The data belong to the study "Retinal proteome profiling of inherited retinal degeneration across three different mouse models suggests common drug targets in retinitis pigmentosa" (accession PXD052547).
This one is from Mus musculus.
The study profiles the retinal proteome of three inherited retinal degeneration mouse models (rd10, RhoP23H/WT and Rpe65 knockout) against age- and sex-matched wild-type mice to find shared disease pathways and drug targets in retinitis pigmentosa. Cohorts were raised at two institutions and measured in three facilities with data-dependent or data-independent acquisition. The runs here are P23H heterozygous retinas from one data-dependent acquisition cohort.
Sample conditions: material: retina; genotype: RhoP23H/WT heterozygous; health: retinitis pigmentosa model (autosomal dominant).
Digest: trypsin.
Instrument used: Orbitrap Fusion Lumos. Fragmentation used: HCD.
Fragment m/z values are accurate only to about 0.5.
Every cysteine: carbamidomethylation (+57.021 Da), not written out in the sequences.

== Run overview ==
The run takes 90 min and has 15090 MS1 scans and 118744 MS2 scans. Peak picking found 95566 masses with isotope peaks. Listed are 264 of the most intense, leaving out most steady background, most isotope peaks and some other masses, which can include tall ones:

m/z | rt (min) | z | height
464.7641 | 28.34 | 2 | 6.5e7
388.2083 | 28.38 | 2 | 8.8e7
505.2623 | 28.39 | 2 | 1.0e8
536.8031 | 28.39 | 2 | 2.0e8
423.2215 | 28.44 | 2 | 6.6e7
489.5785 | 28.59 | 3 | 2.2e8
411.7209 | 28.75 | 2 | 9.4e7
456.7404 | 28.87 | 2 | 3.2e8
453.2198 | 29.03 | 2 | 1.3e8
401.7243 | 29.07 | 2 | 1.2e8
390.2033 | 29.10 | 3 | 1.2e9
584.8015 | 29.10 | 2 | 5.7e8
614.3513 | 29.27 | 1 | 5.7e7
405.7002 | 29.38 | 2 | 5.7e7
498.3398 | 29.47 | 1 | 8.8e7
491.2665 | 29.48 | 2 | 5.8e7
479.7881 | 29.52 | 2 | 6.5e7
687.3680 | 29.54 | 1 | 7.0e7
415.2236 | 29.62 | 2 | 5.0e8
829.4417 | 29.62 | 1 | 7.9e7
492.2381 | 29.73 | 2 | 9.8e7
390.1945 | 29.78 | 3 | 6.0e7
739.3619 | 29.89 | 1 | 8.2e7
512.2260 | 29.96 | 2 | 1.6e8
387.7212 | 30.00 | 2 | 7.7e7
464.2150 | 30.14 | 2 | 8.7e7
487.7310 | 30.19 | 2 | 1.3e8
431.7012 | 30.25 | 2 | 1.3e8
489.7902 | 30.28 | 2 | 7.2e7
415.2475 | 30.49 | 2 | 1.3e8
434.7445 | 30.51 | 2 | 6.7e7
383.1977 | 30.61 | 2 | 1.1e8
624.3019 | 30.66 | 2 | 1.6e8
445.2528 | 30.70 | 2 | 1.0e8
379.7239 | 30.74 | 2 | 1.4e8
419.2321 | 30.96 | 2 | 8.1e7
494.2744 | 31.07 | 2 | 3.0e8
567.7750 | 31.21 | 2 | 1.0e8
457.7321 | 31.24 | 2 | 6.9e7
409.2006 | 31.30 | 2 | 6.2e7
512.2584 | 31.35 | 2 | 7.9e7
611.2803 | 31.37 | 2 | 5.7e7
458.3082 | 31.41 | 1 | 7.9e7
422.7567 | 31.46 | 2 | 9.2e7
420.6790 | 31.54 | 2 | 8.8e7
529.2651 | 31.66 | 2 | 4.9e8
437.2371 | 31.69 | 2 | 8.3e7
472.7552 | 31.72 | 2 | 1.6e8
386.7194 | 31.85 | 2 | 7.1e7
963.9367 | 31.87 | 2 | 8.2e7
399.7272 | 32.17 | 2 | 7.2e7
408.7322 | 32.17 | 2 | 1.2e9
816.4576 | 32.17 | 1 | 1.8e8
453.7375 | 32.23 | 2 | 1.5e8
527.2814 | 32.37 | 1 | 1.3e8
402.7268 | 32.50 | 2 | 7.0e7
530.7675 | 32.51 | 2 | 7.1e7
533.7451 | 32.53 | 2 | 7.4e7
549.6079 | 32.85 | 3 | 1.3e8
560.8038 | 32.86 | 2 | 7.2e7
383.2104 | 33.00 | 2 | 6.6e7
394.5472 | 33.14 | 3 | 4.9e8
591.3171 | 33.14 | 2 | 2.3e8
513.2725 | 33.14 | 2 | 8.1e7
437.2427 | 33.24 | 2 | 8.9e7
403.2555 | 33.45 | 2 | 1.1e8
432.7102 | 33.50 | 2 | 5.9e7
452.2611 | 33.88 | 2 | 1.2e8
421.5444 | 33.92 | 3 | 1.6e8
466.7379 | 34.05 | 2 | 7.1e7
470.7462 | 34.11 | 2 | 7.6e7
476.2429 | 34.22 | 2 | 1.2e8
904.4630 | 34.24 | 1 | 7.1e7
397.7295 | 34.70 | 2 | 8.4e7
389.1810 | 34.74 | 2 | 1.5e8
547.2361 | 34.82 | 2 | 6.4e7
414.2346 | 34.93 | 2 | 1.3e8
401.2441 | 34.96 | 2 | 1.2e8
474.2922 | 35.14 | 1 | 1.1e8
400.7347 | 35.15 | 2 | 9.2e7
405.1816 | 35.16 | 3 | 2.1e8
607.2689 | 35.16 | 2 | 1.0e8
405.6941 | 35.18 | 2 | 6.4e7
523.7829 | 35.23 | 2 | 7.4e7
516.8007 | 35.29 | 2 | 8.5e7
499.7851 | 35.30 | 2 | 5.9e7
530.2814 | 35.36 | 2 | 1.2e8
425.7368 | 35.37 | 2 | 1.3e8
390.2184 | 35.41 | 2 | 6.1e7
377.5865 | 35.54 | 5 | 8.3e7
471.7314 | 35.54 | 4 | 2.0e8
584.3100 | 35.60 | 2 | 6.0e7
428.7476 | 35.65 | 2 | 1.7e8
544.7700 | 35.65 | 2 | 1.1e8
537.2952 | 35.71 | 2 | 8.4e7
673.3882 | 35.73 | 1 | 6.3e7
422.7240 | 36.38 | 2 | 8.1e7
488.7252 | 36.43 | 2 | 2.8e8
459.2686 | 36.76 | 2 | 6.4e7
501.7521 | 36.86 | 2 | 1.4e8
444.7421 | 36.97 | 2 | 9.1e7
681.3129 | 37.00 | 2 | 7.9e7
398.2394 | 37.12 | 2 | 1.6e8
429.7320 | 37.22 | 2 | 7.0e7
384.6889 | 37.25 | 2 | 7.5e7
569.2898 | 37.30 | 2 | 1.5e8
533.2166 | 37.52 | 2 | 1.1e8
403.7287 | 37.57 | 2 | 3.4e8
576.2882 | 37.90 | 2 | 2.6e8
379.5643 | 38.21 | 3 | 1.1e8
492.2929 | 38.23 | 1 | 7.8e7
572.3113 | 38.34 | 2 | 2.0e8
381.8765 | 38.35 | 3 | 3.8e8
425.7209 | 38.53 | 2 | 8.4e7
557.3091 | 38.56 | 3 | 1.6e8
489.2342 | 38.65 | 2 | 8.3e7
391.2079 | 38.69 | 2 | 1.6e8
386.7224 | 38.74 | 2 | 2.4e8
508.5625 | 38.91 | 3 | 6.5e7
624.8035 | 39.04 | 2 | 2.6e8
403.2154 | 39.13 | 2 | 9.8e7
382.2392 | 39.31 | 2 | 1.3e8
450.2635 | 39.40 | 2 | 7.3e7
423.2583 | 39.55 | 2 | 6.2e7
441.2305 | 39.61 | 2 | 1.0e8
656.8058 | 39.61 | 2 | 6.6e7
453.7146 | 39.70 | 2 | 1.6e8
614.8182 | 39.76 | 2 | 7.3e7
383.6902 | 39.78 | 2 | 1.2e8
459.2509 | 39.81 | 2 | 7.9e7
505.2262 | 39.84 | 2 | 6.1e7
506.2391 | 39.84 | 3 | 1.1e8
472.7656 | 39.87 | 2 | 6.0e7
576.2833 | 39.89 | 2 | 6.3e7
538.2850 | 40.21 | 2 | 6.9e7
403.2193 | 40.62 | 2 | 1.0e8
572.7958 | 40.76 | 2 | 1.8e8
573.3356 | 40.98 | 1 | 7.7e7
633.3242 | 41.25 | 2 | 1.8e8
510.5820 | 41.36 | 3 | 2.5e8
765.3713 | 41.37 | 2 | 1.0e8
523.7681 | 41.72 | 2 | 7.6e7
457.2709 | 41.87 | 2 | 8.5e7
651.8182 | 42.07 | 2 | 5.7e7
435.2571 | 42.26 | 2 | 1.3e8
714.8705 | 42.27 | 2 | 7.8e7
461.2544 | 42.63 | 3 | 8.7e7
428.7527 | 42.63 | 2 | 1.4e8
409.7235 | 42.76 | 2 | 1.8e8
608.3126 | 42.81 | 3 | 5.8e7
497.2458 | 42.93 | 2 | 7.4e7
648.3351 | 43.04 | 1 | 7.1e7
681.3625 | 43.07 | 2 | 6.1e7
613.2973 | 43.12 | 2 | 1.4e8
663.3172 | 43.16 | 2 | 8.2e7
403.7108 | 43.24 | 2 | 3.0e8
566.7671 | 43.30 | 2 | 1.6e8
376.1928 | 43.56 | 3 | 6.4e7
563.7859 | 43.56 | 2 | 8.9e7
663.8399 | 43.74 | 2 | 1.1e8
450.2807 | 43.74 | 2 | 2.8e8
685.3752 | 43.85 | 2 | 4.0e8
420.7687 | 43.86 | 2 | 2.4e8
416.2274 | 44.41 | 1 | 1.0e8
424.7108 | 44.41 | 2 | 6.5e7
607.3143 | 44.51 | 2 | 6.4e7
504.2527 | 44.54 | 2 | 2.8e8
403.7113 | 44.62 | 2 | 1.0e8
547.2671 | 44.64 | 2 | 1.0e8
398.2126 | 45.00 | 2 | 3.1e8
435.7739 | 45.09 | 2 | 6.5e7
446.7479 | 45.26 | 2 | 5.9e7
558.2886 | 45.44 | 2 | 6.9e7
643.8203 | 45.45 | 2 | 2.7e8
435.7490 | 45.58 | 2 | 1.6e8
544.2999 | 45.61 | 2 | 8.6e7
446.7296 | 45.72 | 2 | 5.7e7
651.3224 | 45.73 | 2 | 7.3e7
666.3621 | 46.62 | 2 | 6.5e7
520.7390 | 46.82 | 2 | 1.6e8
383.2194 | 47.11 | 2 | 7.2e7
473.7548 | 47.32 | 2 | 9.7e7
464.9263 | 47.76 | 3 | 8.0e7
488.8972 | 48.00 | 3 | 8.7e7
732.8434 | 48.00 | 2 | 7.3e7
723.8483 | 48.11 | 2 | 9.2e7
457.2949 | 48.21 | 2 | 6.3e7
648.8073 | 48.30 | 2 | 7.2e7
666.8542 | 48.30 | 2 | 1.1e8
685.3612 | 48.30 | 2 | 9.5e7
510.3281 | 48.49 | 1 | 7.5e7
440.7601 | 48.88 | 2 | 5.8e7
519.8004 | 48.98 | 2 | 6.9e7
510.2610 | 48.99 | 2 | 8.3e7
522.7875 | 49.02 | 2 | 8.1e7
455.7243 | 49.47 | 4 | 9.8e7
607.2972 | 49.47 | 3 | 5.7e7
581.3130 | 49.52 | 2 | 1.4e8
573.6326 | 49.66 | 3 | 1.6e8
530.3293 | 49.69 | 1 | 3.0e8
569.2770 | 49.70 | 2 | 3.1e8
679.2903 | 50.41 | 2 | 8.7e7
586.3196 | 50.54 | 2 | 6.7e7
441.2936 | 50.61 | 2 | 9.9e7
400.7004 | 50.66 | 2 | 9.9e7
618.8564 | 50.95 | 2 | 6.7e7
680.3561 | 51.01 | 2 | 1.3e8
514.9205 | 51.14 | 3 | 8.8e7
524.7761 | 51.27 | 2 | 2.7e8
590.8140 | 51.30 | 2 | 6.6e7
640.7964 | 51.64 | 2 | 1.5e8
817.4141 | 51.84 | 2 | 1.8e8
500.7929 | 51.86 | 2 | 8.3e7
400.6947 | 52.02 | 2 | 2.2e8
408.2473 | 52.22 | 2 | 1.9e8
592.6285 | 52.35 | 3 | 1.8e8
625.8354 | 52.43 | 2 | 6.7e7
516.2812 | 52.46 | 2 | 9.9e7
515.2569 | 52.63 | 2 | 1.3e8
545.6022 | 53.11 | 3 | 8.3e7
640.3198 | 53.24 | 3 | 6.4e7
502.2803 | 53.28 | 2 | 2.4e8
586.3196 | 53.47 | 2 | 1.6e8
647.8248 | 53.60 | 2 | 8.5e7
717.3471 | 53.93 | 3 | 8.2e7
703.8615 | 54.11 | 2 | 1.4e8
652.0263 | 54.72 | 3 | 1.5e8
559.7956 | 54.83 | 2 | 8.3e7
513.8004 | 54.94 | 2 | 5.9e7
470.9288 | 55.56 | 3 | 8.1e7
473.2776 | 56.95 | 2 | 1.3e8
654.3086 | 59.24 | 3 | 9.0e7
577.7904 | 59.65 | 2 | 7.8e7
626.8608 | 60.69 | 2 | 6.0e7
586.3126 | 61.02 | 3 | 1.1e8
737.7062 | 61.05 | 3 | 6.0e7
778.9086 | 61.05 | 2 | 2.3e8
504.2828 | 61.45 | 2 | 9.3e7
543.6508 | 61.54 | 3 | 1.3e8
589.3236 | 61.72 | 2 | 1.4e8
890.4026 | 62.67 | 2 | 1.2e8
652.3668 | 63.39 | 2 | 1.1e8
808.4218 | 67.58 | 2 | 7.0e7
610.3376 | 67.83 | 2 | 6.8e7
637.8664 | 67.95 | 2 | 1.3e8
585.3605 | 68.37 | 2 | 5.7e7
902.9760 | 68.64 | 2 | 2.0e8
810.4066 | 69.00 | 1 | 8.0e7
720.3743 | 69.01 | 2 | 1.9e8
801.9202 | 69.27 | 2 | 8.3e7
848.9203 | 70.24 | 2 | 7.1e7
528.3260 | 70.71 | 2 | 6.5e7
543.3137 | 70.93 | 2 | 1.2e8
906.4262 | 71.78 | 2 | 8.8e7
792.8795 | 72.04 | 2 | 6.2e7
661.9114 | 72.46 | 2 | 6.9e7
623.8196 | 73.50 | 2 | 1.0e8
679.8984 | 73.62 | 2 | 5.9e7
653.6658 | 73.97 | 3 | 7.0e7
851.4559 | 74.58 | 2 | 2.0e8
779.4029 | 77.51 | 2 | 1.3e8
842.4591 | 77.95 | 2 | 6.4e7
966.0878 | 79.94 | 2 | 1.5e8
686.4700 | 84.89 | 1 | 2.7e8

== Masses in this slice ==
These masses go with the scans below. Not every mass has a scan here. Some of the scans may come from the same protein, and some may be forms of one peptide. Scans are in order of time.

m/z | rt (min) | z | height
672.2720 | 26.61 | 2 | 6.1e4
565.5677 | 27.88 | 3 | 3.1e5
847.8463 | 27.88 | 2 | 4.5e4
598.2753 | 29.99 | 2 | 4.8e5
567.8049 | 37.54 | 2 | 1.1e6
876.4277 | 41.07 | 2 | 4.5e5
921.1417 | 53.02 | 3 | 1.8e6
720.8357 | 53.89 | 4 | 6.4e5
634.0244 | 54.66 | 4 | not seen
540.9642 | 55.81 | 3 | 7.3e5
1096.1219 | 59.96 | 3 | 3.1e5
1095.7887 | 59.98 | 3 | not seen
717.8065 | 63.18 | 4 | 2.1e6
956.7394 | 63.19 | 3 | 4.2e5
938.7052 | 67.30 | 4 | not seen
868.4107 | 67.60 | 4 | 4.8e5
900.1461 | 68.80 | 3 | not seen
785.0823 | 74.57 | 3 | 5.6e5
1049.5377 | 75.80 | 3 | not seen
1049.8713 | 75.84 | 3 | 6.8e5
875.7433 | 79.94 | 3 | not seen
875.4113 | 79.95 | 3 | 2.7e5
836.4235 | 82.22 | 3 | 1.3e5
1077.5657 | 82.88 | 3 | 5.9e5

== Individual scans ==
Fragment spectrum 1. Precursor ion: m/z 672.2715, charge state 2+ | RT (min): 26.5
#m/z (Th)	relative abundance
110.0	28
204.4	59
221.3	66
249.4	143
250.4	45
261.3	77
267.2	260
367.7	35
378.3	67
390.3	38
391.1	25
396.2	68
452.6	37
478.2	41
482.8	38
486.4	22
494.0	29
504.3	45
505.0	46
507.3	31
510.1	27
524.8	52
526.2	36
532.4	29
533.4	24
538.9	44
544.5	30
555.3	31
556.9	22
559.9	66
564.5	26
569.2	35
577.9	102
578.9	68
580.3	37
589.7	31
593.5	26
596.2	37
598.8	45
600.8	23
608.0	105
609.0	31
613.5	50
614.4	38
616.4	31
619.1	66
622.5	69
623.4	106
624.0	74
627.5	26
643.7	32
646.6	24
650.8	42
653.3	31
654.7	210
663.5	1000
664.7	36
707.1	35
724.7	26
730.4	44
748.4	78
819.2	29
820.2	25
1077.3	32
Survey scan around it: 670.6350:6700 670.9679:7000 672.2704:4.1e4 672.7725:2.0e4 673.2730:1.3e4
Match: EHEEAEN[Deamidated]NEGGK 0.80; else EHEEAENN[Deamidated]EGGK 0.15
Positional isomers that this scan does not fully resolve.
From: Solute carrier family 12 member 5 (Slc12a5, Q91V14)
Explained peaks (best match): [(261.3, "y_3"), (267.2, "b_2"), (390.3, "y_4"), (396.2, "b_3"), (486.4, "y_5-H2O"), (504.3, "y_5"), (507.3, "b_4-H2O"), (608.0, "y_11²⁺"), (663.5, "p-H2O²⁺"), (730.4, "y_7-H2O"), (748.4, "y_7")]

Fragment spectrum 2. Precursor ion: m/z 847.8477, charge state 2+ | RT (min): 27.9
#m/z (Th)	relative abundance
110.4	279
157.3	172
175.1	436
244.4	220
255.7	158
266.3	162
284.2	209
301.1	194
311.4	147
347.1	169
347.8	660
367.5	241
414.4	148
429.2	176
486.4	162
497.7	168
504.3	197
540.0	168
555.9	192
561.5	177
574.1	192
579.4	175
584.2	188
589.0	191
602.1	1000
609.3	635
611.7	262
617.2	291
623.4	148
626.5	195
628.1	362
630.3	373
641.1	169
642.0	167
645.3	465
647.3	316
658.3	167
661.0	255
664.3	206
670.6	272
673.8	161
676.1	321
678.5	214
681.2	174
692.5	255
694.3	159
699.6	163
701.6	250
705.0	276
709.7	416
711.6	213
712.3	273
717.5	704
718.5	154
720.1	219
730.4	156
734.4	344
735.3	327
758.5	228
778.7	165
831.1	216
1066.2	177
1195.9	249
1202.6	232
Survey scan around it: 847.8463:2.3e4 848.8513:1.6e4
Match: SSSSGSHQDSATSEGDR 0.99
From: CDKN2A-interacting protein (Cdkn2aip, Q8BI72)
Explained peaks: [(175.1, "y_1 or b_2"), (347.1, "y_3"), (630.3, "b_7"), (645.3, "y_12²⁺"), (664.3, "y_6"), (673.8, "y_13²⁺"), (717.5, "y_14²⁺"), (1202.6, "y_11")]

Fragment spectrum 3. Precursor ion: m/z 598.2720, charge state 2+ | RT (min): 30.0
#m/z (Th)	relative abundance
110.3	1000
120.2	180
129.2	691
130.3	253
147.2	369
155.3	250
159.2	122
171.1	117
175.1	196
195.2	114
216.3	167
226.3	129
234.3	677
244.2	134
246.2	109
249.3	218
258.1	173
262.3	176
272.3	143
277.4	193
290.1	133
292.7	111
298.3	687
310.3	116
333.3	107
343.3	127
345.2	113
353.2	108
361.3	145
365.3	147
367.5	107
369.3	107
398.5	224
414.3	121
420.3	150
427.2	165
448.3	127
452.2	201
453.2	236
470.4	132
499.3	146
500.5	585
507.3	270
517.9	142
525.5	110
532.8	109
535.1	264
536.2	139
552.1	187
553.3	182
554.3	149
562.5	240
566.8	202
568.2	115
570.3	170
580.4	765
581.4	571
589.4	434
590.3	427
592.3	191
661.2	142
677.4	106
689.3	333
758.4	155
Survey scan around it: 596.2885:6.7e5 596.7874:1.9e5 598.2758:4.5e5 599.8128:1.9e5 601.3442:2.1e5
Match: HCEYVSSVSK 0.99
From: V-type proton ATPase subunit S1 (Atp6ap1, Q9R1Q9)
Explained peaks: [(129.2, "y_1-H2O"), (147.2, "y_1"), (234.3, "y_2"), (298.3, "b_2"), (333.3, "y_3"), (420.3, "y_4"), (427.2, "b_3"), (507.3, "y_5"), (589.4, "p-H2O²⁺"), (689.3, "b_5"), (758.4, "b_6-H2O")]

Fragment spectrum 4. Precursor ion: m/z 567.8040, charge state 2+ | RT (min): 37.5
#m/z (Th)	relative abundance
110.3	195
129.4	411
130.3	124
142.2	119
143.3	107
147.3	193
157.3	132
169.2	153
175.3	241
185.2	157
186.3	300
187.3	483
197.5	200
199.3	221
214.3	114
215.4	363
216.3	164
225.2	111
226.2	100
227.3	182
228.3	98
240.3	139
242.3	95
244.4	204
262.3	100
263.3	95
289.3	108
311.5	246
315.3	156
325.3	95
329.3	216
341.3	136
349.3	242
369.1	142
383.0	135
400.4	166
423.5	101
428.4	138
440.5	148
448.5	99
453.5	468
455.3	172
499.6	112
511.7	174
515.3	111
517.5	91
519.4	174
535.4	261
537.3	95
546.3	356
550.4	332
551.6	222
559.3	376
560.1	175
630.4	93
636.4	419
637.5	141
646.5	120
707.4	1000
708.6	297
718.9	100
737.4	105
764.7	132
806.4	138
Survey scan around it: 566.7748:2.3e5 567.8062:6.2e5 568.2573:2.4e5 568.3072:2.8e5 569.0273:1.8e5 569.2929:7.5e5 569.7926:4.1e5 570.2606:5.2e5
Match: LTNVATSVSN[Deamidated]K 0.99
From: Vesicular inhibitory amino acid transporter (Slc32a1, O35633)
Explained peaks: [(147.3, "y_1"), (187.3, "a_2"), (215.4, "b_2"), (262.3, "y_2"), (329.3, "b_3"), (349.3, "y_3"), (400.4, "a_4"), (428.4, "b_4"), (448.5, "y_4"), (535.4, "y_5"), (559.3, "p-H2O²⁺"), (636.4, "y_6"), (637.5, "y_6 isotope"), (707.4, "y_7"), (708.6, "y_7 isotope"), (806.4, "y_8")]

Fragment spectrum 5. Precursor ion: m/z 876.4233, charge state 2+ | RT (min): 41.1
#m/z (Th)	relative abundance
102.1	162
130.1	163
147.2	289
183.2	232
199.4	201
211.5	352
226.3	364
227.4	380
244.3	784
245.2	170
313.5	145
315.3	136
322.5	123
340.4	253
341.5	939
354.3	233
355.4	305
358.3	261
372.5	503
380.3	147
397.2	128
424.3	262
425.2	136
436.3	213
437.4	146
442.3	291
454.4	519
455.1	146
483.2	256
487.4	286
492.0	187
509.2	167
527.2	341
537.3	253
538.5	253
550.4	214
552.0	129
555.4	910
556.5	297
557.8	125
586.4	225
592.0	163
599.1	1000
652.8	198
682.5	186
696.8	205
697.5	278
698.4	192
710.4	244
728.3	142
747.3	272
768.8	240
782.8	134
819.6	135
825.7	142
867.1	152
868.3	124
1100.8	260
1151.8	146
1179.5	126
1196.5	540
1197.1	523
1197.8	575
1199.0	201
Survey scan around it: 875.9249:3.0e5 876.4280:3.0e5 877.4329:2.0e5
Match: LPENTPPCQQVDQPK at M+1 0.85
From: mRNA cap guanine-N(7) methyltransferase (Rnmt, Q9D0L8)
Explained peaks: [(130.1, "y_1-NH3"), (147.2, "y_1"), (183.2, "a_2"), (211.5, "b_2"), (226.3, "y_2-H2O"), (244.3, "y_2"), (340.4, "b_3"), (354.3, "y_3-H2O"), (372.5, "y_3"), (436.3, "b_4-H2O"), (454.4, "b_4"), (487.4, "y_4"), (537.3, "b_5-H2O"), (538.5, "b_5-NH3"), (550.4, "y_9²⁺"), (555.4, "b_5"), (556.5, "b_5 isotope"), (586.4, "y_5"), (599.1, "y_10²⁺"), (697.5, "y_6-NH3 or y_12-H2O²⁺"), (819.6, "y_14²⁺"), (867.1, "p-H2O²⁺"), (1196.5, "y_10")]

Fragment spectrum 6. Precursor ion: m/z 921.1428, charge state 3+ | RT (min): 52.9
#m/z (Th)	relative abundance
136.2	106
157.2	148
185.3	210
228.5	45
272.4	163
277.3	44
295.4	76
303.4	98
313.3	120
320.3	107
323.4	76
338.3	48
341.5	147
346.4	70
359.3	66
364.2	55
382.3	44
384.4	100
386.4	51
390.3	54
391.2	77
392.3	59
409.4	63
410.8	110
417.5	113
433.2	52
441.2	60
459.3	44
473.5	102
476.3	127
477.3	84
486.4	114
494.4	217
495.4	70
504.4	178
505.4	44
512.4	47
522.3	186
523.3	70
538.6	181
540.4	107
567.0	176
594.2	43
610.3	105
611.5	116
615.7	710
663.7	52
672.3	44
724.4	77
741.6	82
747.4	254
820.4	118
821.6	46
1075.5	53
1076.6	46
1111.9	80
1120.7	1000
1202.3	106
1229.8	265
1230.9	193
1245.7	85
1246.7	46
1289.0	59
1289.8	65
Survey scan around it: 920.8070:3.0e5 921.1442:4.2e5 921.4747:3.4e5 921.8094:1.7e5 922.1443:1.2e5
Match: LASSYPSQAGVALTANPGPSAPLHSNPR at M+1 0.50; else LASSYPSQ[Deamidated]AGVALTANPGPSAPLHSNPR 0.20; else LASSYPSQAGVALTAN[Deamidated]PGPSAPLHSNPR 0.10
From: Isoform 2 of C-terminal-binding protein 2 (Ctbp2, P56546-2)
Explained peaks (best match): [(136.2, "Y immonium"), (157.2, "a_2 or y_1-H2O"), (185.3, "b_2"), (272.4, "y_2 or b_3"), (359.3, "b_4"), (386.4, "y_3"), (410.8, "y_7²⁺"), (473.5, "y_4"), (494.4, "a_5"), (504.4, "b_5-H2O"), (505.4, "b_5-H2O isotope"), (522.3, "b_5"), (523.3, "b_5 isotope"), (538.6, "y_10²⁺"), (567.0, "y_11²⁺ or b_12²⁺"), (610.3, "y_5"), (615.7, "y_12²⁺"), (747.4, "y_23³⁺"), (820.4, "y_7"), (821.6, "y_7 isotope"), (1075.5, "y_10"), (1076.6, "y_10 isotope"), (1229.8, "y_12"), (1230.9, "y_12 isotope"), (1289.0, "y_26²⁺")]

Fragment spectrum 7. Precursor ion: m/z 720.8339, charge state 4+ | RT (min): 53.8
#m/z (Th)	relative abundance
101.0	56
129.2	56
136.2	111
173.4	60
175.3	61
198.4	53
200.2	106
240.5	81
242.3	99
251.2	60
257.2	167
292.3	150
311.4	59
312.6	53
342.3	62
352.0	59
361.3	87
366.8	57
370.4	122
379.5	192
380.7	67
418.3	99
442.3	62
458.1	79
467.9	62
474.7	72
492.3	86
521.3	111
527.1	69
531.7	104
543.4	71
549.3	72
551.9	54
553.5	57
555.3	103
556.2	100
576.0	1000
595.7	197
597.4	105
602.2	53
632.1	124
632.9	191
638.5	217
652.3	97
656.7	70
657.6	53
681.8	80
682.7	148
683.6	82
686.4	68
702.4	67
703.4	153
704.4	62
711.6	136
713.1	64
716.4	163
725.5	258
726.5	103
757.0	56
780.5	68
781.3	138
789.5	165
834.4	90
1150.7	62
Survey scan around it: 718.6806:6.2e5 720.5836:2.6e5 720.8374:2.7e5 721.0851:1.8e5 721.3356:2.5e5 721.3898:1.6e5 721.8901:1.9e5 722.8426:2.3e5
Match: IHQIGPGMVQ[Deamidated]QIQSVCMECQGHGER 0.35; else IHQIGPGMVQQIQSVCMECQGHGER at M+1 0.35; else IHQIGPGMVQQ[Deamidated]IQSVCMECQGHGER 0.20
From: DnaJ homolog subfamily A member 1 (Dnaja1, P63037)
Explained peaks (best match): [(175.3, "y_1"), (251.2, "b_2"), (342.3, "y_6²⁺"), (361.3, "y_3 or b_3-H2O"), (379.5, "b_3"), (380.7, "b_3 isotope"), (492.3, "b_4"), (549.3, "b_5"), (555.3, "y_5"), (595.7, "b_11²⁺"), (652.3, "b_12²⁺"), (681.8, "y_11²⁺"), (686.4, "b_7-NH3"), (703.4, "b_7"), (704.4, "b_7 isotope"), (725.5, "y_12²⁺"), (780.5, "y_13-H2O²⁺"), (789.5, "y_13²⁺"), (834.4, "b_8")]

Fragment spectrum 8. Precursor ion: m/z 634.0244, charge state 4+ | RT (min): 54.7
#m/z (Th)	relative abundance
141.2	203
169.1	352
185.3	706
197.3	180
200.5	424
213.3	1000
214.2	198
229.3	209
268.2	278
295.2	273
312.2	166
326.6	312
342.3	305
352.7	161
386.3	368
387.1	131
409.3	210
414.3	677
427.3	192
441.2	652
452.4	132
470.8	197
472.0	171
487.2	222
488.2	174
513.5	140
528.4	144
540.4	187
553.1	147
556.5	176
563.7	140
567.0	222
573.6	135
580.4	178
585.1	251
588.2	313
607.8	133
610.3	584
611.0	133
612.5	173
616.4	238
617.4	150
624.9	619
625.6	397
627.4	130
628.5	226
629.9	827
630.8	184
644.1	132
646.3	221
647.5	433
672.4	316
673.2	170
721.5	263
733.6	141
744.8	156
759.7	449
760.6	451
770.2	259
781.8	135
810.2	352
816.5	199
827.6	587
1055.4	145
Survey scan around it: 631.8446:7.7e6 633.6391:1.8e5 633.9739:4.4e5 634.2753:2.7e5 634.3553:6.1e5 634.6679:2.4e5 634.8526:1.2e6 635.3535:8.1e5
Match: QAATDEEAVGFAHCDDLDFEHR 0.98
From: Vesicular inhibitory amino acid transporter (Slc32a1, O35633)
Explained peaks: [(312.2, "y_2"), (441.2, "y_3"), (487.2, "b_5"), (540.4, "y_13³⁺"), (588.2, "y_4"), (616.4, "b_6"), (672.4, "y_10²⁺"), (721.5, "y_18³⁺"), (744.8, "b_14²⁺"), (781.8, "y_12²⁺"), (810.2, "y_13²⁺"), (816.5, "y_6 or b_8")]

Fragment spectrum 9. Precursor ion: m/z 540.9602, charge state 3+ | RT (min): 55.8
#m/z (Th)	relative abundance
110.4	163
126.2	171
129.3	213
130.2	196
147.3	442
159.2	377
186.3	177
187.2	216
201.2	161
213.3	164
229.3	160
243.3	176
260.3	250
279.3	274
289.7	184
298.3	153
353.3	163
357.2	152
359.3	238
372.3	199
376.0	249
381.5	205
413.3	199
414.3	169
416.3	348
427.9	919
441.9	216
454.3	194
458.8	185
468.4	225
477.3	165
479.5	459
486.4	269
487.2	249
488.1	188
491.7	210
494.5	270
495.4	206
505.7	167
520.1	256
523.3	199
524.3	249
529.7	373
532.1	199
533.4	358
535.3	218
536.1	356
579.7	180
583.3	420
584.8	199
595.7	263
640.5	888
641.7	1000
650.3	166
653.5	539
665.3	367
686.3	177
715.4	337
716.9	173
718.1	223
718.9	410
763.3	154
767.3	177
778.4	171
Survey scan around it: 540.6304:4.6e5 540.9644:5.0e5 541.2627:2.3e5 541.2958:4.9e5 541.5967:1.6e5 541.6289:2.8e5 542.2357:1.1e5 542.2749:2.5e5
Match: HNELTGDN[Deamidated]VGPLILK 0.65; else HN[Deamidated]ELTGDNVGPLILK 0.20; else HNELTGDNVGPLILK at M+1 0.10
From: CDGSH iron-sulfur domain-containing protein 2 (Cisd2, Q9CQB5)
Explained peaks (best match): [(147.3, "y_1"), (260.3, "y_2"), (298.3, "b_5²⁺"), (353.3, "a_3"), (381.5, "b_3"), (427.9, "y_8²⁺"), (441.9, "b_8²⁺"), (486.4, "y_4"), (491.7, "b_9²⁺"), (494.5, "b_4"), (520.1, "b_10²⁺"), (535.3, "p-H2O³⁺"), (583.3, "y_5"), (640.5, "y_6"), (767.3, "b_7")]

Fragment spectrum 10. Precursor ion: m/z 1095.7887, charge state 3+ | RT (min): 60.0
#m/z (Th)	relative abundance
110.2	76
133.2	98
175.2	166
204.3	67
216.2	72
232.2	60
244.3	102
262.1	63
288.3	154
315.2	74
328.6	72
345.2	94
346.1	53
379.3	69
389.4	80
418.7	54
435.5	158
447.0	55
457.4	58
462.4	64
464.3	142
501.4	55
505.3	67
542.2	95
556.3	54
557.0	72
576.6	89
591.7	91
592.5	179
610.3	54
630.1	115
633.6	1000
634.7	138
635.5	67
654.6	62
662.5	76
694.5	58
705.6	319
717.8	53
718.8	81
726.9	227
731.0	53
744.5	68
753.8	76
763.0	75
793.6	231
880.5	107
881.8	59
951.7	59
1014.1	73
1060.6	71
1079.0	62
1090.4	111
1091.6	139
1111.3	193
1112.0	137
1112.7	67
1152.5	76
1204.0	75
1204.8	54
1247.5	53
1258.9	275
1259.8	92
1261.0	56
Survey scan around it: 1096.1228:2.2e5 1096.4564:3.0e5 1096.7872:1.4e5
Match: YYHQLTEGCGNEACTNEFCASCPTFLR 0.99
From: Ubiquitin-protein ligase E3A (Ube3a, O08759)
Explained peaks: [(110.2, "H immonium"), (175.2, "y_1"), (288.3, "y_2"), (435.5, "y_3"), (464.3, "b_3"), (592.5, "b_4"), (630.1, "y_10²⁺"), (633.6, "y_5"), (634.7, "y_5 isotope"), (662.5, "b_11²⁺"), (694.5, "y_11²⁺"), (705.6, "b_5"), (726.9, "b_12²⁺"), (793.6, "y_6"), (880.5, "y_7"), (951.7, "y_8"), (1152.5, "b_9"), (1247.5, "b_21²⁺"), (1258.9, "y_10"), (1259.8, "y_10 isotope")]

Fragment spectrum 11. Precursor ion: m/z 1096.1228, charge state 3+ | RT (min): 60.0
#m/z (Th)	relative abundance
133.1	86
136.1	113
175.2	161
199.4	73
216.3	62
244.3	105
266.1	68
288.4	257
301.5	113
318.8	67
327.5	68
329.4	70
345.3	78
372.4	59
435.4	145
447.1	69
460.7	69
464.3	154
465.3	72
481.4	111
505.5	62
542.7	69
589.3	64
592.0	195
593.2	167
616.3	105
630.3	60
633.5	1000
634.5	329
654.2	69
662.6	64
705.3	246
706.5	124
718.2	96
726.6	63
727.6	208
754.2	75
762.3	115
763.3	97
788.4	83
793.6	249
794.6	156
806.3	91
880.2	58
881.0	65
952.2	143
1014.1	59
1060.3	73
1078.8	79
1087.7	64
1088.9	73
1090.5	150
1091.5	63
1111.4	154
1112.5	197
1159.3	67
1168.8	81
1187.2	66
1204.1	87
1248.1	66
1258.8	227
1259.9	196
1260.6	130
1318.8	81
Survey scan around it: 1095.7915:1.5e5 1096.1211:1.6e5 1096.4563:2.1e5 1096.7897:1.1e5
Match: YYHQLTEGCGNEACTNEFCASCPTFLR at M+1 0.80
From: Ubiquitin-protein ligase E3A (Ube3a, O08759), if the peptide is right
Explained peaks: [(136.1, "Y immonium"), (175.2, "y_1"), (288.4, "y_2"), (327.5, "b_2"), (435.4, "y_3"), (464.3, "b_3"), (633.5, "y_5"), (634.5, "y_5 isotope"), (662.6, "b_11²⁺"), (705.3, "b_5"), (762.3, "b_13²⁺"), (788.4, "b_6-H2O"), (793.6, "y_6"), (794.6, "y_6 isotope"), (806.3, "b_6"), (1111.4, "y_9"), (1159.3, "b_19-H2O²⁺"), (1258.8, "y_10"), (1259.9, "y_10 isotope")]

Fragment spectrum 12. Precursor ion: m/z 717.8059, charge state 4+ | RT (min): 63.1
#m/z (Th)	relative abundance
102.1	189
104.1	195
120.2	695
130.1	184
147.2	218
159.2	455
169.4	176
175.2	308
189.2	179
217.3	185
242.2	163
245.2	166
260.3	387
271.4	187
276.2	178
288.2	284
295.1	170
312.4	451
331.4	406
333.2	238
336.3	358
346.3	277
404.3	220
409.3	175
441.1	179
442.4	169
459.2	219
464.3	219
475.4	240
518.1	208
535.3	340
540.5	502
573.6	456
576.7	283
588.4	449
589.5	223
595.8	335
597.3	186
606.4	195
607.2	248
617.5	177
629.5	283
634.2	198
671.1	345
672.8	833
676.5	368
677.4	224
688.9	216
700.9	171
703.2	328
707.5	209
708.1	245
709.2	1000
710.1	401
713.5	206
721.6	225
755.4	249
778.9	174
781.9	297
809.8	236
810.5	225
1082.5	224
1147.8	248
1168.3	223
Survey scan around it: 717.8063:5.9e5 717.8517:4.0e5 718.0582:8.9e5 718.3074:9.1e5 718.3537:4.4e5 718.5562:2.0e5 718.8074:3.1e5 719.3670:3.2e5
Compared with scan 8, this peptide measures about 335.13 Da heavier. The peaks in common include scan 8's y_2, y_3, y_4, y_13²⁺, y_13³⁺ and y_18³⁺.
Match: MGFQAATDEEAVGFAHCDDLDFEHR 0.99
From: Vesicular inhibitory amino acid transporter (Slc32a1, O35633)
Explained peaks: [(104.1, "M immonium"), (120.2, "F immonium"), (175.2, "y_1"), (189.2, "b_2"), (312.4, "y_2"), (336.3, "b_3"), (441.1, "y_3"), (464.3, "b_4"), (535.3, "b_5"), (540.5, "y_13³⁺"), (573.6, "y_14³⁺"), (588.4, "y_4"), (589.5, "y_4 isotope"), (597.3, "y_15³⁺"), (606.4, "b_6"), (703.2, "y_5"), (707.5, "b_7"), (708.1, "y_11²⁺"), (713.5, "p-H2O⁴⁺"), (721.6, "y_18³⁺"), (778.9, "y_20³⁺"), (809.8, "y_13²⁺")]

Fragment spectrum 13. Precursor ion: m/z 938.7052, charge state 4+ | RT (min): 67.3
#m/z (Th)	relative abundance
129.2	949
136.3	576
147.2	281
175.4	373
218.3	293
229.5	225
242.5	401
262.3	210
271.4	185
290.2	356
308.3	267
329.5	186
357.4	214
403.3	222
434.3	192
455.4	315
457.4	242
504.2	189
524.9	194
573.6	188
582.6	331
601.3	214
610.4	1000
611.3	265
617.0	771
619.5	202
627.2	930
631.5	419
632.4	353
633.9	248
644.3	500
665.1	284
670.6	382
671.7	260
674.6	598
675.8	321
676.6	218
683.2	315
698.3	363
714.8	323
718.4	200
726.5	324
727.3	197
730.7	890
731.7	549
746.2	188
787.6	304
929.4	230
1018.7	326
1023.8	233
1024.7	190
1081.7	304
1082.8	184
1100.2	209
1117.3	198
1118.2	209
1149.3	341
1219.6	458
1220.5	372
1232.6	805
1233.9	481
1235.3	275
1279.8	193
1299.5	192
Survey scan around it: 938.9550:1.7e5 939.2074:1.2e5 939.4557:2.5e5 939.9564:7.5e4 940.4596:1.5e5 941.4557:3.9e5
Match: GSYM[Oxidation]EVEDNRS[Phospho]QVETEDLILKPGVVHVIDIDR 0.55; else GSYM[Oxidation]EVEDNRSQVET[Phospho]EDLILKPGVVHVIDIDR 0.20; else GS[Phospho]YM[Oxidation]EVEDNRSQVETEDLILKPGVVHVIDIDR 0.10
Positional isomers that this scan does not fully resolve.
From: Aquaporin-4 (Aqp4, P55088)
Explained peaks (best match): [(136.3, "Y immonium"), (175.4, "y_1"), (290.2, "y_2"), (308.3, "b_3"), (403.3, "y_3"), (434.3, "y_7²⁺"), (455.4, "b_4"), (610.4, "y_11²⁺"), (631.5, "y_5"), (633.9, "b_11-H3PO4²⁺"), (674.6, "y_12²⁺"), (683.2, "b_11²⁺ or b_6"), (730.7, "y_6"), (731.7, "y_6 isotope"), (1100.2, "y_28³⁺"), (1149.3, "y_29³⁺"), (1219.6, "y_11"), (1220.5, "y_11 isotope"), (1232.6, "y_31³⁺")]

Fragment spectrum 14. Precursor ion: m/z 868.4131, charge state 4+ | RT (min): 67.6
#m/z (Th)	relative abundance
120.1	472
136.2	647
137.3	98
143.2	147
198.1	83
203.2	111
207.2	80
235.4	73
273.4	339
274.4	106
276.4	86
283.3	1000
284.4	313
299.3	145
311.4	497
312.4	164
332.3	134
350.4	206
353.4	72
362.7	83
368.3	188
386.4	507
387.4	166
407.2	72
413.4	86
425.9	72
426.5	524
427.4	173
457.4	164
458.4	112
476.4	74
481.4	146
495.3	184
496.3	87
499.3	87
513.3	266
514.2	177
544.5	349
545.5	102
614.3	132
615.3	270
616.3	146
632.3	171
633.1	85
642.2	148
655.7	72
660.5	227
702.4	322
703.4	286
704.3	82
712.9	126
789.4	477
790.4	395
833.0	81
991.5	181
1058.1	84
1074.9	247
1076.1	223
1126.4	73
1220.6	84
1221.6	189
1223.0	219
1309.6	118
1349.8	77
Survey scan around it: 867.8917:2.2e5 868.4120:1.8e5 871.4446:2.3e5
Match: none found

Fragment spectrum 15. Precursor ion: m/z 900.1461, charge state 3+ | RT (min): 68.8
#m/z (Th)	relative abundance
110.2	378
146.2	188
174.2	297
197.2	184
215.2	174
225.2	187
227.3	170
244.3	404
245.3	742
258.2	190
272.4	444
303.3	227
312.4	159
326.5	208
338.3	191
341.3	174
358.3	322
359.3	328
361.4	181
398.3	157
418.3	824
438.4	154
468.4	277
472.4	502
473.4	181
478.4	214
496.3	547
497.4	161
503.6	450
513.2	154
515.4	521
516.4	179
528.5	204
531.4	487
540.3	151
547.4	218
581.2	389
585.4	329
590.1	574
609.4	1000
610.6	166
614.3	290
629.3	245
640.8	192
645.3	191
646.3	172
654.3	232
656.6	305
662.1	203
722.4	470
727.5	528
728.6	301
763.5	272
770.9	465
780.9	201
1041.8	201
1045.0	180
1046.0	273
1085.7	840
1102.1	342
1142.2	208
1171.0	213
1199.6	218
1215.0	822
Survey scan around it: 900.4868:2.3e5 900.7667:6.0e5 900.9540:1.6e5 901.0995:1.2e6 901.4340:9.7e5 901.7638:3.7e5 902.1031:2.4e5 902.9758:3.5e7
Match: DGVSHLIQSGGLGGLQHNTVLVGWPR at M+1 0.85
From: Solute carrier family 12 member 5 (Slc12a5, Q91V14)
Explained peaks: [(110.2, "H immonium"), (244.3, "a_3"), (258.2, "y_4²⁺"), (272.4, "y_2"), (341.3, "b_4-H2O"), (359.3, "b_4"), (478.4, "b_5-H2O"), (496.3, "b_5"), (497.4, "b_5 isotope"), (515.4, "y_4"), (516.4, "y_4 isotope"), (590.1, "y_10²⁺"), (609.4, "b_6"), (610.6, "b_6 isotope"), (614.3, "y_5"), (722.4, "b_7"), (727.5, "y_6"), (728.6, "y_6 isotope"), (780.9, "y_22³⁺"), (1041.8, "y_9"), (1045.0, "y_20²⁺"), (1102.1, "y_21²⁺")]

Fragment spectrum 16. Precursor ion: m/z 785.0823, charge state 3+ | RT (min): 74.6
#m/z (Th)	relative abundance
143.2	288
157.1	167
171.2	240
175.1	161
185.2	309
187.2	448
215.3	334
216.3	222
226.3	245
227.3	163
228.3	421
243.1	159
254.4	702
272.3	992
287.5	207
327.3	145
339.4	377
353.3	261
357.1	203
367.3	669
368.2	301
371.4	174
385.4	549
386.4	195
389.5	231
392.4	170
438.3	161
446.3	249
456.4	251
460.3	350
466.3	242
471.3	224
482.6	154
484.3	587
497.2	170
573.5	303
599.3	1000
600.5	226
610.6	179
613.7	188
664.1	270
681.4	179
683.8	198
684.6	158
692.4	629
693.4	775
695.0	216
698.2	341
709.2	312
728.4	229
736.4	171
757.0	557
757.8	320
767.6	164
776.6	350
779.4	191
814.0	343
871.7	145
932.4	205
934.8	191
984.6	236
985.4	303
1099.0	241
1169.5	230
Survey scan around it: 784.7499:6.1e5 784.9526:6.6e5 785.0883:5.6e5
Match: GLTIVGSVLEGTFLDNHPQAQR at M+1 0.90
From: Solute carrier family 12 member 5 (Slc12a5, Q91V14)
Explained peaks: [(143.2, "a_2"), (157.1, "y_1-H2O"), (171.2, "b_2"), (175.1, "y_1"), (272.3, "b_3"), (367.3, "b_4-H2O"), (385.4, "b_4"), (386.4, "b_4 isotope"), (466.3, "b_5-H2O"), (484.3, "b_5 or y_4-H2O"), (599.3, "y_5"), (664.1, "y_11²⁺"), (692.4, "y_12²⁺"), (728.4, "y_20³⁺"), (736.4, "y_6"), (757.0, "y_13²⁺"), (984.6, "y_18²⁺")]

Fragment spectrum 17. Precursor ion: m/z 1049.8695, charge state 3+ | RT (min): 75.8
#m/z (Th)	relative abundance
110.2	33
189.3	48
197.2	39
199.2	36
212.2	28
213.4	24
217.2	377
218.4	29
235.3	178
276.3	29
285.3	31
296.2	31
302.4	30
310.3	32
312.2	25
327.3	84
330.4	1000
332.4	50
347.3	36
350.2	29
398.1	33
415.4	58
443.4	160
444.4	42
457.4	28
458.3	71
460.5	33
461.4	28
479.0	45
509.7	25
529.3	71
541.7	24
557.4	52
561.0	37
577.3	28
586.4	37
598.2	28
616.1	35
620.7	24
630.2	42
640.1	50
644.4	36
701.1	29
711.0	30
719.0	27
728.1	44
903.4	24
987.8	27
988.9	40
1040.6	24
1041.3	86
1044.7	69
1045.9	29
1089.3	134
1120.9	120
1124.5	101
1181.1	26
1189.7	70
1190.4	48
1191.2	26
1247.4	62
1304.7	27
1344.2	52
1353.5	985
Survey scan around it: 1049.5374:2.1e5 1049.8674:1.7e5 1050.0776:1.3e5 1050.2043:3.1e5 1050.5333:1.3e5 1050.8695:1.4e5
Match: SELLPNDMASLGTTALQ[Deamidated]FHPAGPLQTPSPR 0.55; else SELLPNDMASLGTTALQFHPAGPLQ[Deamidated]TPSPR 0.20
Positional isomers that this scan does not fully resolve.
From: Isoform 2 of C-terminal-binding protein 2 (Ctbp2, P56546-2), if the peptide is right
Explained peaks (best match): [(110.2, "H immonium"), (199.2, "b_2-H2O"), (217.2, "b_2"), (312.2, "b_3-H2O"), (330.4, "b_3"), (443.4, "b_4"), (444.4, "b_4 isotope"), (557.4, "y_5"), (561.0, "y_11²⁺"), (1040.6, "b_10-H2O"), (1089.3, "y_21²⁺"), (1120.9, "y_11"), (1124.5, "y_22²⁺"), (1304.7, "y_25²⁺"), (1353.5, "y_26²⁺")]

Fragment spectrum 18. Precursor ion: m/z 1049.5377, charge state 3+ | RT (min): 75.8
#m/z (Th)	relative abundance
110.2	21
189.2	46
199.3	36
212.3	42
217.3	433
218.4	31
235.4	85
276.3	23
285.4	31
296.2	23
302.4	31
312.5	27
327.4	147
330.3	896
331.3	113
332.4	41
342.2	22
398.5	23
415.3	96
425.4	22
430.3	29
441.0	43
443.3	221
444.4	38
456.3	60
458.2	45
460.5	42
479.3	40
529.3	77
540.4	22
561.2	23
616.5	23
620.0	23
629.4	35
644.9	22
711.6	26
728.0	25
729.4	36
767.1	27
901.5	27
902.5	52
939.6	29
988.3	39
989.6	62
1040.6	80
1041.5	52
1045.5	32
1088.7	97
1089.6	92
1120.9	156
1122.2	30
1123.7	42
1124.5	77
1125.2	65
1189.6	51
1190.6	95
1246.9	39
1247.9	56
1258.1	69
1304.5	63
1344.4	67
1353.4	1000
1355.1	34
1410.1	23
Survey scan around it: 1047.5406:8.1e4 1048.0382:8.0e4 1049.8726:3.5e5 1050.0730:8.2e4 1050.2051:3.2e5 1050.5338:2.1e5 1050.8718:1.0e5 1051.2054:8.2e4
Match: SELLPNDMASLGTTALQFHPAGPLQTPSPR 0.90
From: Isoform 2 of C-terminal-binding protein 2 (Ctbp2, P56546-2)
Explained peaks: [(110.2, "H immonium"), (189.2, "a_2"), (217.3, "b_2"), (302.4, "a_3"), (330.3, "b_3"), (415.3, "a_4"), (425.4, "b_4-H2O"), (443.3, "b_4"), (444.4, "b_4 isotope"), (456.3, "y_4"), (767.1, "y_14²⁺"), (1040.6, "b_10-H2O"), (1041.5, "b_10-H2O isotope"), (1045.5, "y_20²⁺"), (1088.7, "y_21²⁺"), (1120.9, "y_11"), (1124.5, "y_22²⁺"), (1304.5, "y_25²⁺")]

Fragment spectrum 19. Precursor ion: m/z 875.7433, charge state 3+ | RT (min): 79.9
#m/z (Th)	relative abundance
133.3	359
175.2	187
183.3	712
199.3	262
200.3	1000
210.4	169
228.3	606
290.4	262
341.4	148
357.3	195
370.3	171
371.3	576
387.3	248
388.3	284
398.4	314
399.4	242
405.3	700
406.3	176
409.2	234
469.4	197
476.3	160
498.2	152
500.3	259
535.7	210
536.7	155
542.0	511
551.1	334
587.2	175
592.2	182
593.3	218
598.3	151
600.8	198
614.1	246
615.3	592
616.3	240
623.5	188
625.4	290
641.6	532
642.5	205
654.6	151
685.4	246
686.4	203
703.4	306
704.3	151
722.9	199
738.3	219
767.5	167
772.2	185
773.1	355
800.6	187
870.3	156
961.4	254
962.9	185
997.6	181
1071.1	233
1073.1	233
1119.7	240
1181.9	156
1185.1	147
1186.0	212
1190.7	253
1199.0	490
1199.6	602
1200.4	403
Match: QVCEDAPDNAVQLLGELMNQ[Deamidated]SHR 0.35; else QVCEDAPDNAVQLLGELMN[Deamidated]QSHR 0.30; else QVCEDAPDNAVQLLGELMNQSHR at M+1 0.20; else QVCEDAPDN[Deamidated]AVQLLGELMNQSHR 0.05
From: N-acetylgalactosamine kinase (Galk2, Q68FH4)
Explained peaks (best match): [(175.2, "y_1"), (200.3, "a_2"), (228.3, "b_2"), (370.3, "b_3-H2O"), (387.3, "y_6²⁺"), (388.3, "b_3"), (500.3, "b_4-NH3"), (615.3, "b_5-NH3"), (616.3, "b_5-NH3 isotope"), (625.4, "y_5-NH3"), (685.4, "b_6-H2O"), (703.4, "b_6"), (704.3, "b_6 isotope"), (997.6, "y_18²⁺ or y_8-H2O"), (1119.7, "y_20²⁺"), (1199.6, "b_11 or y_21²⁺")]

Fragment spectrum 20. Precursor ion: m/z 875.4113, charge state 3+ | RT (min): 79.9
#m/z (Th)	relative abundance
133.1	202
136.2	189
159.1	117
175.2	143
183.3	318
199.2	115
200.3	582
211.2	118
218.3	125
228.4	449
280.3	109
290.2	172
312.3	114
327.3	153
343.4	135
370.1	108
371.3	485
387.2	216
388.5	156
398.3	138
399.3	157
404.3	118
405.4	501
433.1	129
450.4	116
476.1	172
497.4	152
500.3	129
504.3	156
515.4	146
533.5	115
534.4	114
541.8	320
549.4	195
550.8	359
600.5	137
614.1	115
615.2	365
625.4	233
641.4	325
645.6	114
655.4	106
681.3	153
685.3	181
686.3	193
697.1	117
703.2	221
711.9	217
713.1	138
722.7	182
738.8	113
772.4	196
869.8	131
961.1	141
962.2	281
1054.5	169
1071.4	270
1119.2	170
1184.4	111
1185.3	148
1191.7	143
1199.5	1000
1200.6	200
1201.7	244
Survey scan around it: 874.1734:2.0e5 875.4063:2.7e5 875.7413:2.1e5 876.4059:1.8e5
Match: QVCEDAPDNAVQLLGELMNQSHR 0.99
From: N-acetylgalactosamine kinase (Galk2, Q68FH4)
Explained peaks: [(175.2, "y_1"), (200.3, "a_2 or y_3²⁺"), (228.4, "b_2"), (312.3, "y_2"), (370.1, "b_3-H2O"), (399.3, "y_3"), (476.1, "y_12³⁺"), (500.3, "b_4-NH3"), (550.8, "b_10²⁺"), (600.5, "b_11²⁺"), (615.2, "b_5-NH3"), (641.4, "y_5"), (655.4, "b_12-H2O²⁺"), (685.3, "b_6-H2O"), (686.3, "b_6-NH3"), (703.2, "b_6"), (711.9, "b_13-H2O²⁺"), (772.4, "y_6"), (869.8, "p-H2O³⁺"), (1054.5, "y_19²⁺ or y_9-NH3"), (1071.4, "y_9"), (1119.2, "y_20²⁺"), (1184.4, "y_10"), (1199.5, "b_11 or y_21²⁺")]

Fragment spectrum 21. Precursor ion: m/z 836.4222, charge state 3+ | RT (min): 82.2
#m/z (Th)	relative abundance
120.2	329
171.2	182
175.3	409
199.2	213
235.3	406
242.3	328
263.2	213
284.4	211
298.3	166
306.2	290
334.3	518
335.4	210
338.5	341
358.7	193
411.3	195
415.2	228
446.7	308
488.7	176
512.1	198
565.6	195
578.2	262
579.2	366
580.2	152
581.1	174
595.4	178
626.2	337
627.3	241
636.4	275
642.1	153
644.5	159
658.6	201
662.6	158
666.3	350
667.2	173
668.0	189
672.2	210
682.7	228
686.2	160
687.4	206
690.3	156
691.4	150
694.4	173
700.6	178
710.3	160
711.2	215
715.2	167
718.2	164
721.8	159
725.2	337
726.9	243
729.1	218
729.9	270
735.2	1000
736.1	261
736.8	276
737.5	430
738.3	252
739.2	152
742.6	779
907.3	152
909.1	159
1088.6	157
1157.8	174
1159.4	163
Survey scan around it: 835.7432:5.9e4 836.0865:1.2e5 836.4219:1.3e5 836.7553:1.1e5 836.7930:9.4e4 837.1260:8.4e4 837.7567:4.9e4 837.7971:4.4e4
Match: FWLADCHQVLETVGLASQLYR at M+1 0.40
From: Ankyrin-3 (Ank3, G5E8K5), if the peptide is right
Explained peaks: [(120.2, "F immonium"), (175.3, "y_1"), (306.2, "a_2"), (334.3, "b_2"), (338.5, "y_2"), (579.2, "y_4"), (580.2, "y_4 isotope"), (666.3, "y_5"), (667.2, "y_5 isotope"), (700.6, "b_11²⁺"), (725.2, "y_13²⁺"), (737.5, "y_6"), (1157.8, "b_9 or b_20-H2O²⁺")]

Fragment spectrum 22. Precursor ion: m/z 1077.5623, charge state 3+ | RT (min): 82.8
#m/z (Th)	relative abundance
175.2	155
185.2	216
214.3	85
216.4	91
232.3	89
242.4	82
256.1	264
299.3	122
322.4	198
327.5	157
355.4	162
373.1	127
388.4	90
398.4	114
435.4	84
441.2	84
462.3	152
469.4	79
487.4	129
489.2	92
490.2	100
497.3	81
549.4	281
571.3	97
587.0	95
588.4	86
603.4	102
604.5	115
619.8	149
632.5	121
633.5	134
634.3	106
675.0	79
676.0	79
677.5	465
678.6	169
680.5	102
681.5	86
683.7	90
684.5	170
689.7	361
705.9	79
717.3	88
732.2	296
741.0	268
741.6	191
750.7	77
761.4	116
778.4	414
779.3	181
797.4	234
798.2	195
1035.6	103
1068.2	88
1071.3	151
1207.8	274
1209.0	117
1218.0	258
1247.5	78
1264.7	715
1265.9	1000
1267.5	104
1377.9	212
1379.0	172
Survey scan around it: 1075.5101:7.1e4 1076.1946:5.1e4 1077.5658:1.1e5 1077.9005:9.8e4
Match: LAAAYNLLQHGITNLCVIGGDGSLTGANIFR at M+1 0.75; else LAAAYNLLQHGITN[Deamidated]LCVIGGDGSLTGANIFR 0.05
Deamidation and a 13C precursor both add about 1 Da.
From: ATP-dependent 6-phosphofructokinase, liver type (Pfkl, P12382), if the peptide is right
Explained peaks (best match): [(175.2, "y_1"), (185.2, "b_2"), (256.1, "b_3"), (299.3, "a_4"), (322.4, "y_2"), (327.5, "b_4"), (435.4, "y_3"), (490.2, "b_5 or y_9²⁺"), (549.4, "y_4"), (603.4, "y_5-NH3"), (604.5, "b_6 or y_12²⁺"), (675.0, "b_13-H2O²⁺"), (677.5, "y_6"), (678.6, "y_6 isotope"), (689.7, "y_14²⁺"), (741.0, "b_14²⁺"), (778.4, "y_7"), (779.3, "y_7 isotope"), (1035.6, "y_10"), (1068.2, "y_21²⁺"), (1207.8, "y_12"), (1209.0, "y_12 isotope"), (1264.7, "y_13"), (1265.9, "b_12"), (1377.9, "y_14"), (1379.0, "y_14 isotope")]

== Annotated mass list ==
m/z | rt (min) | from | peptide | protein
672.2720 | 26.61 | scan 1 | EHEEAEN[Deamidated]NEGGK (site uncertain) | Slc12a5
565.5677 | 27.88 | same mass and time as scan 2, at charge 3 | SSSSGSHQDSATSEGDR | Cdkn2aip
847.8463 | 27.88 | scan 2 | SSSSGSHQDSATSEGDR | Cdkn2aip
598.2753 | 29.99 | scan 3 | HCEYVSSVSK | Atp6ap1
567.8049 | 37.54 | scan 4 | LTNVATSVSN[Deamidated]K | Slc32a1
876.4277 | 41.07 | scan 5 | LPENTPPCQQVDQPK at M+1 | Rnmt
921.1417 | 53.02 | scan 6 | LASSYPSQAGVALTANPGPSAPLHSNPR at M+1 (modification uncertain) | Ctbp2
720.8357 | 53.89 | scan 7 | IHQIGPGMVQ[Deamidated]QIQSVCMECQGHGER (modification uncertain) | Dnaja1
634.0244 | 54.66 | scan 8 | QAATDEEAVGFAHCDDLDFEHR | Slc32a1
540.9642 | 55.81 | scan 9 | HNELTGDN[Deamidated]VGPLILK (modification uncertain) | Cisd2
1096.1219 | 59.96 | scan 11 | YYHQLTEGCGNEACTNEFCASCPTFLR at M+1 (uncertain) | Ube3a, if the peptide is right
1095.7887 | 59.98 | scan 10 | YYHQLTEGCGNEACTNEFCASCPTFLR | Ube3a
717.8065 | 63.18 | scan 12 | MGFQAATDEEAVGFAHCDDLDFEHR | Slc32a1
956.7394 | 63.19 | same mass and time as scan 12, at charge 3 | MGFQAATDEEAVGFAHCDDLDFEHR | Slc32a1
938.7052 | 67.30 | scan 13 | GSYM[Oxidation]EVEDNRS[Phospho]QVETEDLILKPGVVHVIDIDR (site uncertain) | Aqp4
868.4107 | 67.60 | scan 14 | unknown | -
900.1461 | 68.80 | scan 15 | DGVSHLIQSGGLGGLQHNTVLVGWPR at M+1 | Slc12a5
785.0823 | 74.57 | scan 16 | GLTIVGSVLEGTFLDNHPQAQR at M+1 | Slc12a5
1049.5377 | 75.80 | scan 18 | SELLPNDMASLGTTALQFHPAGPLQTPSPR | Ctbp2
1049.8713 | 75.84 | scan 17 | SELLPNDMASLGTTALQ[Deamidated]FHPAGPLQTPSPR (uncertain) | Ctbp2, if the peptide is right
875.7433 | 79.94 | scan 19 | QVCEDAPDNAVQLLGELMNQ[Deamidated]SHR (modification uncertain) | Galk2
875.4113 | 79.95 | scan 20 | QVCEDAPDNAVQLLGELMNQSHR | Galk2
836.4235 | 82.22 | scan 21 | FWLADCHQVLETVGLASQLYR at M+1 (only a guess) | Ank3, if the peptide is right
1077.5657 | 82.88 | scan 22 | LAAAYNLLQHGITNLCVIGGDGSLTGANIFR at M+1 (uncertain) | Pfkl, if the peptide is right

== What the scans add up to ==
- Scans 1, 15 and 16: 3 peptides of Solute carrier family 12 member 5 (Slc12a5, Q91V14). These scans cover residues 100-111, 726-747 and 775-800 of its 1138 residues.
- Scans 4, 8 and 12: 3 peptides of Vesicular inhibitory amino acid transporter (Slc32a1, O35633). These scans cover residues 9-19 and 31-55 of its 525 residues.
- Scans 6 and 18: 2 peptides of Isoform 2 of C-terminal-binding protein 2 (Ctbp2, P56546-2). These scans cover residues 370-399 and 452-479 of its 988 residues. Scan 17 may belong here too.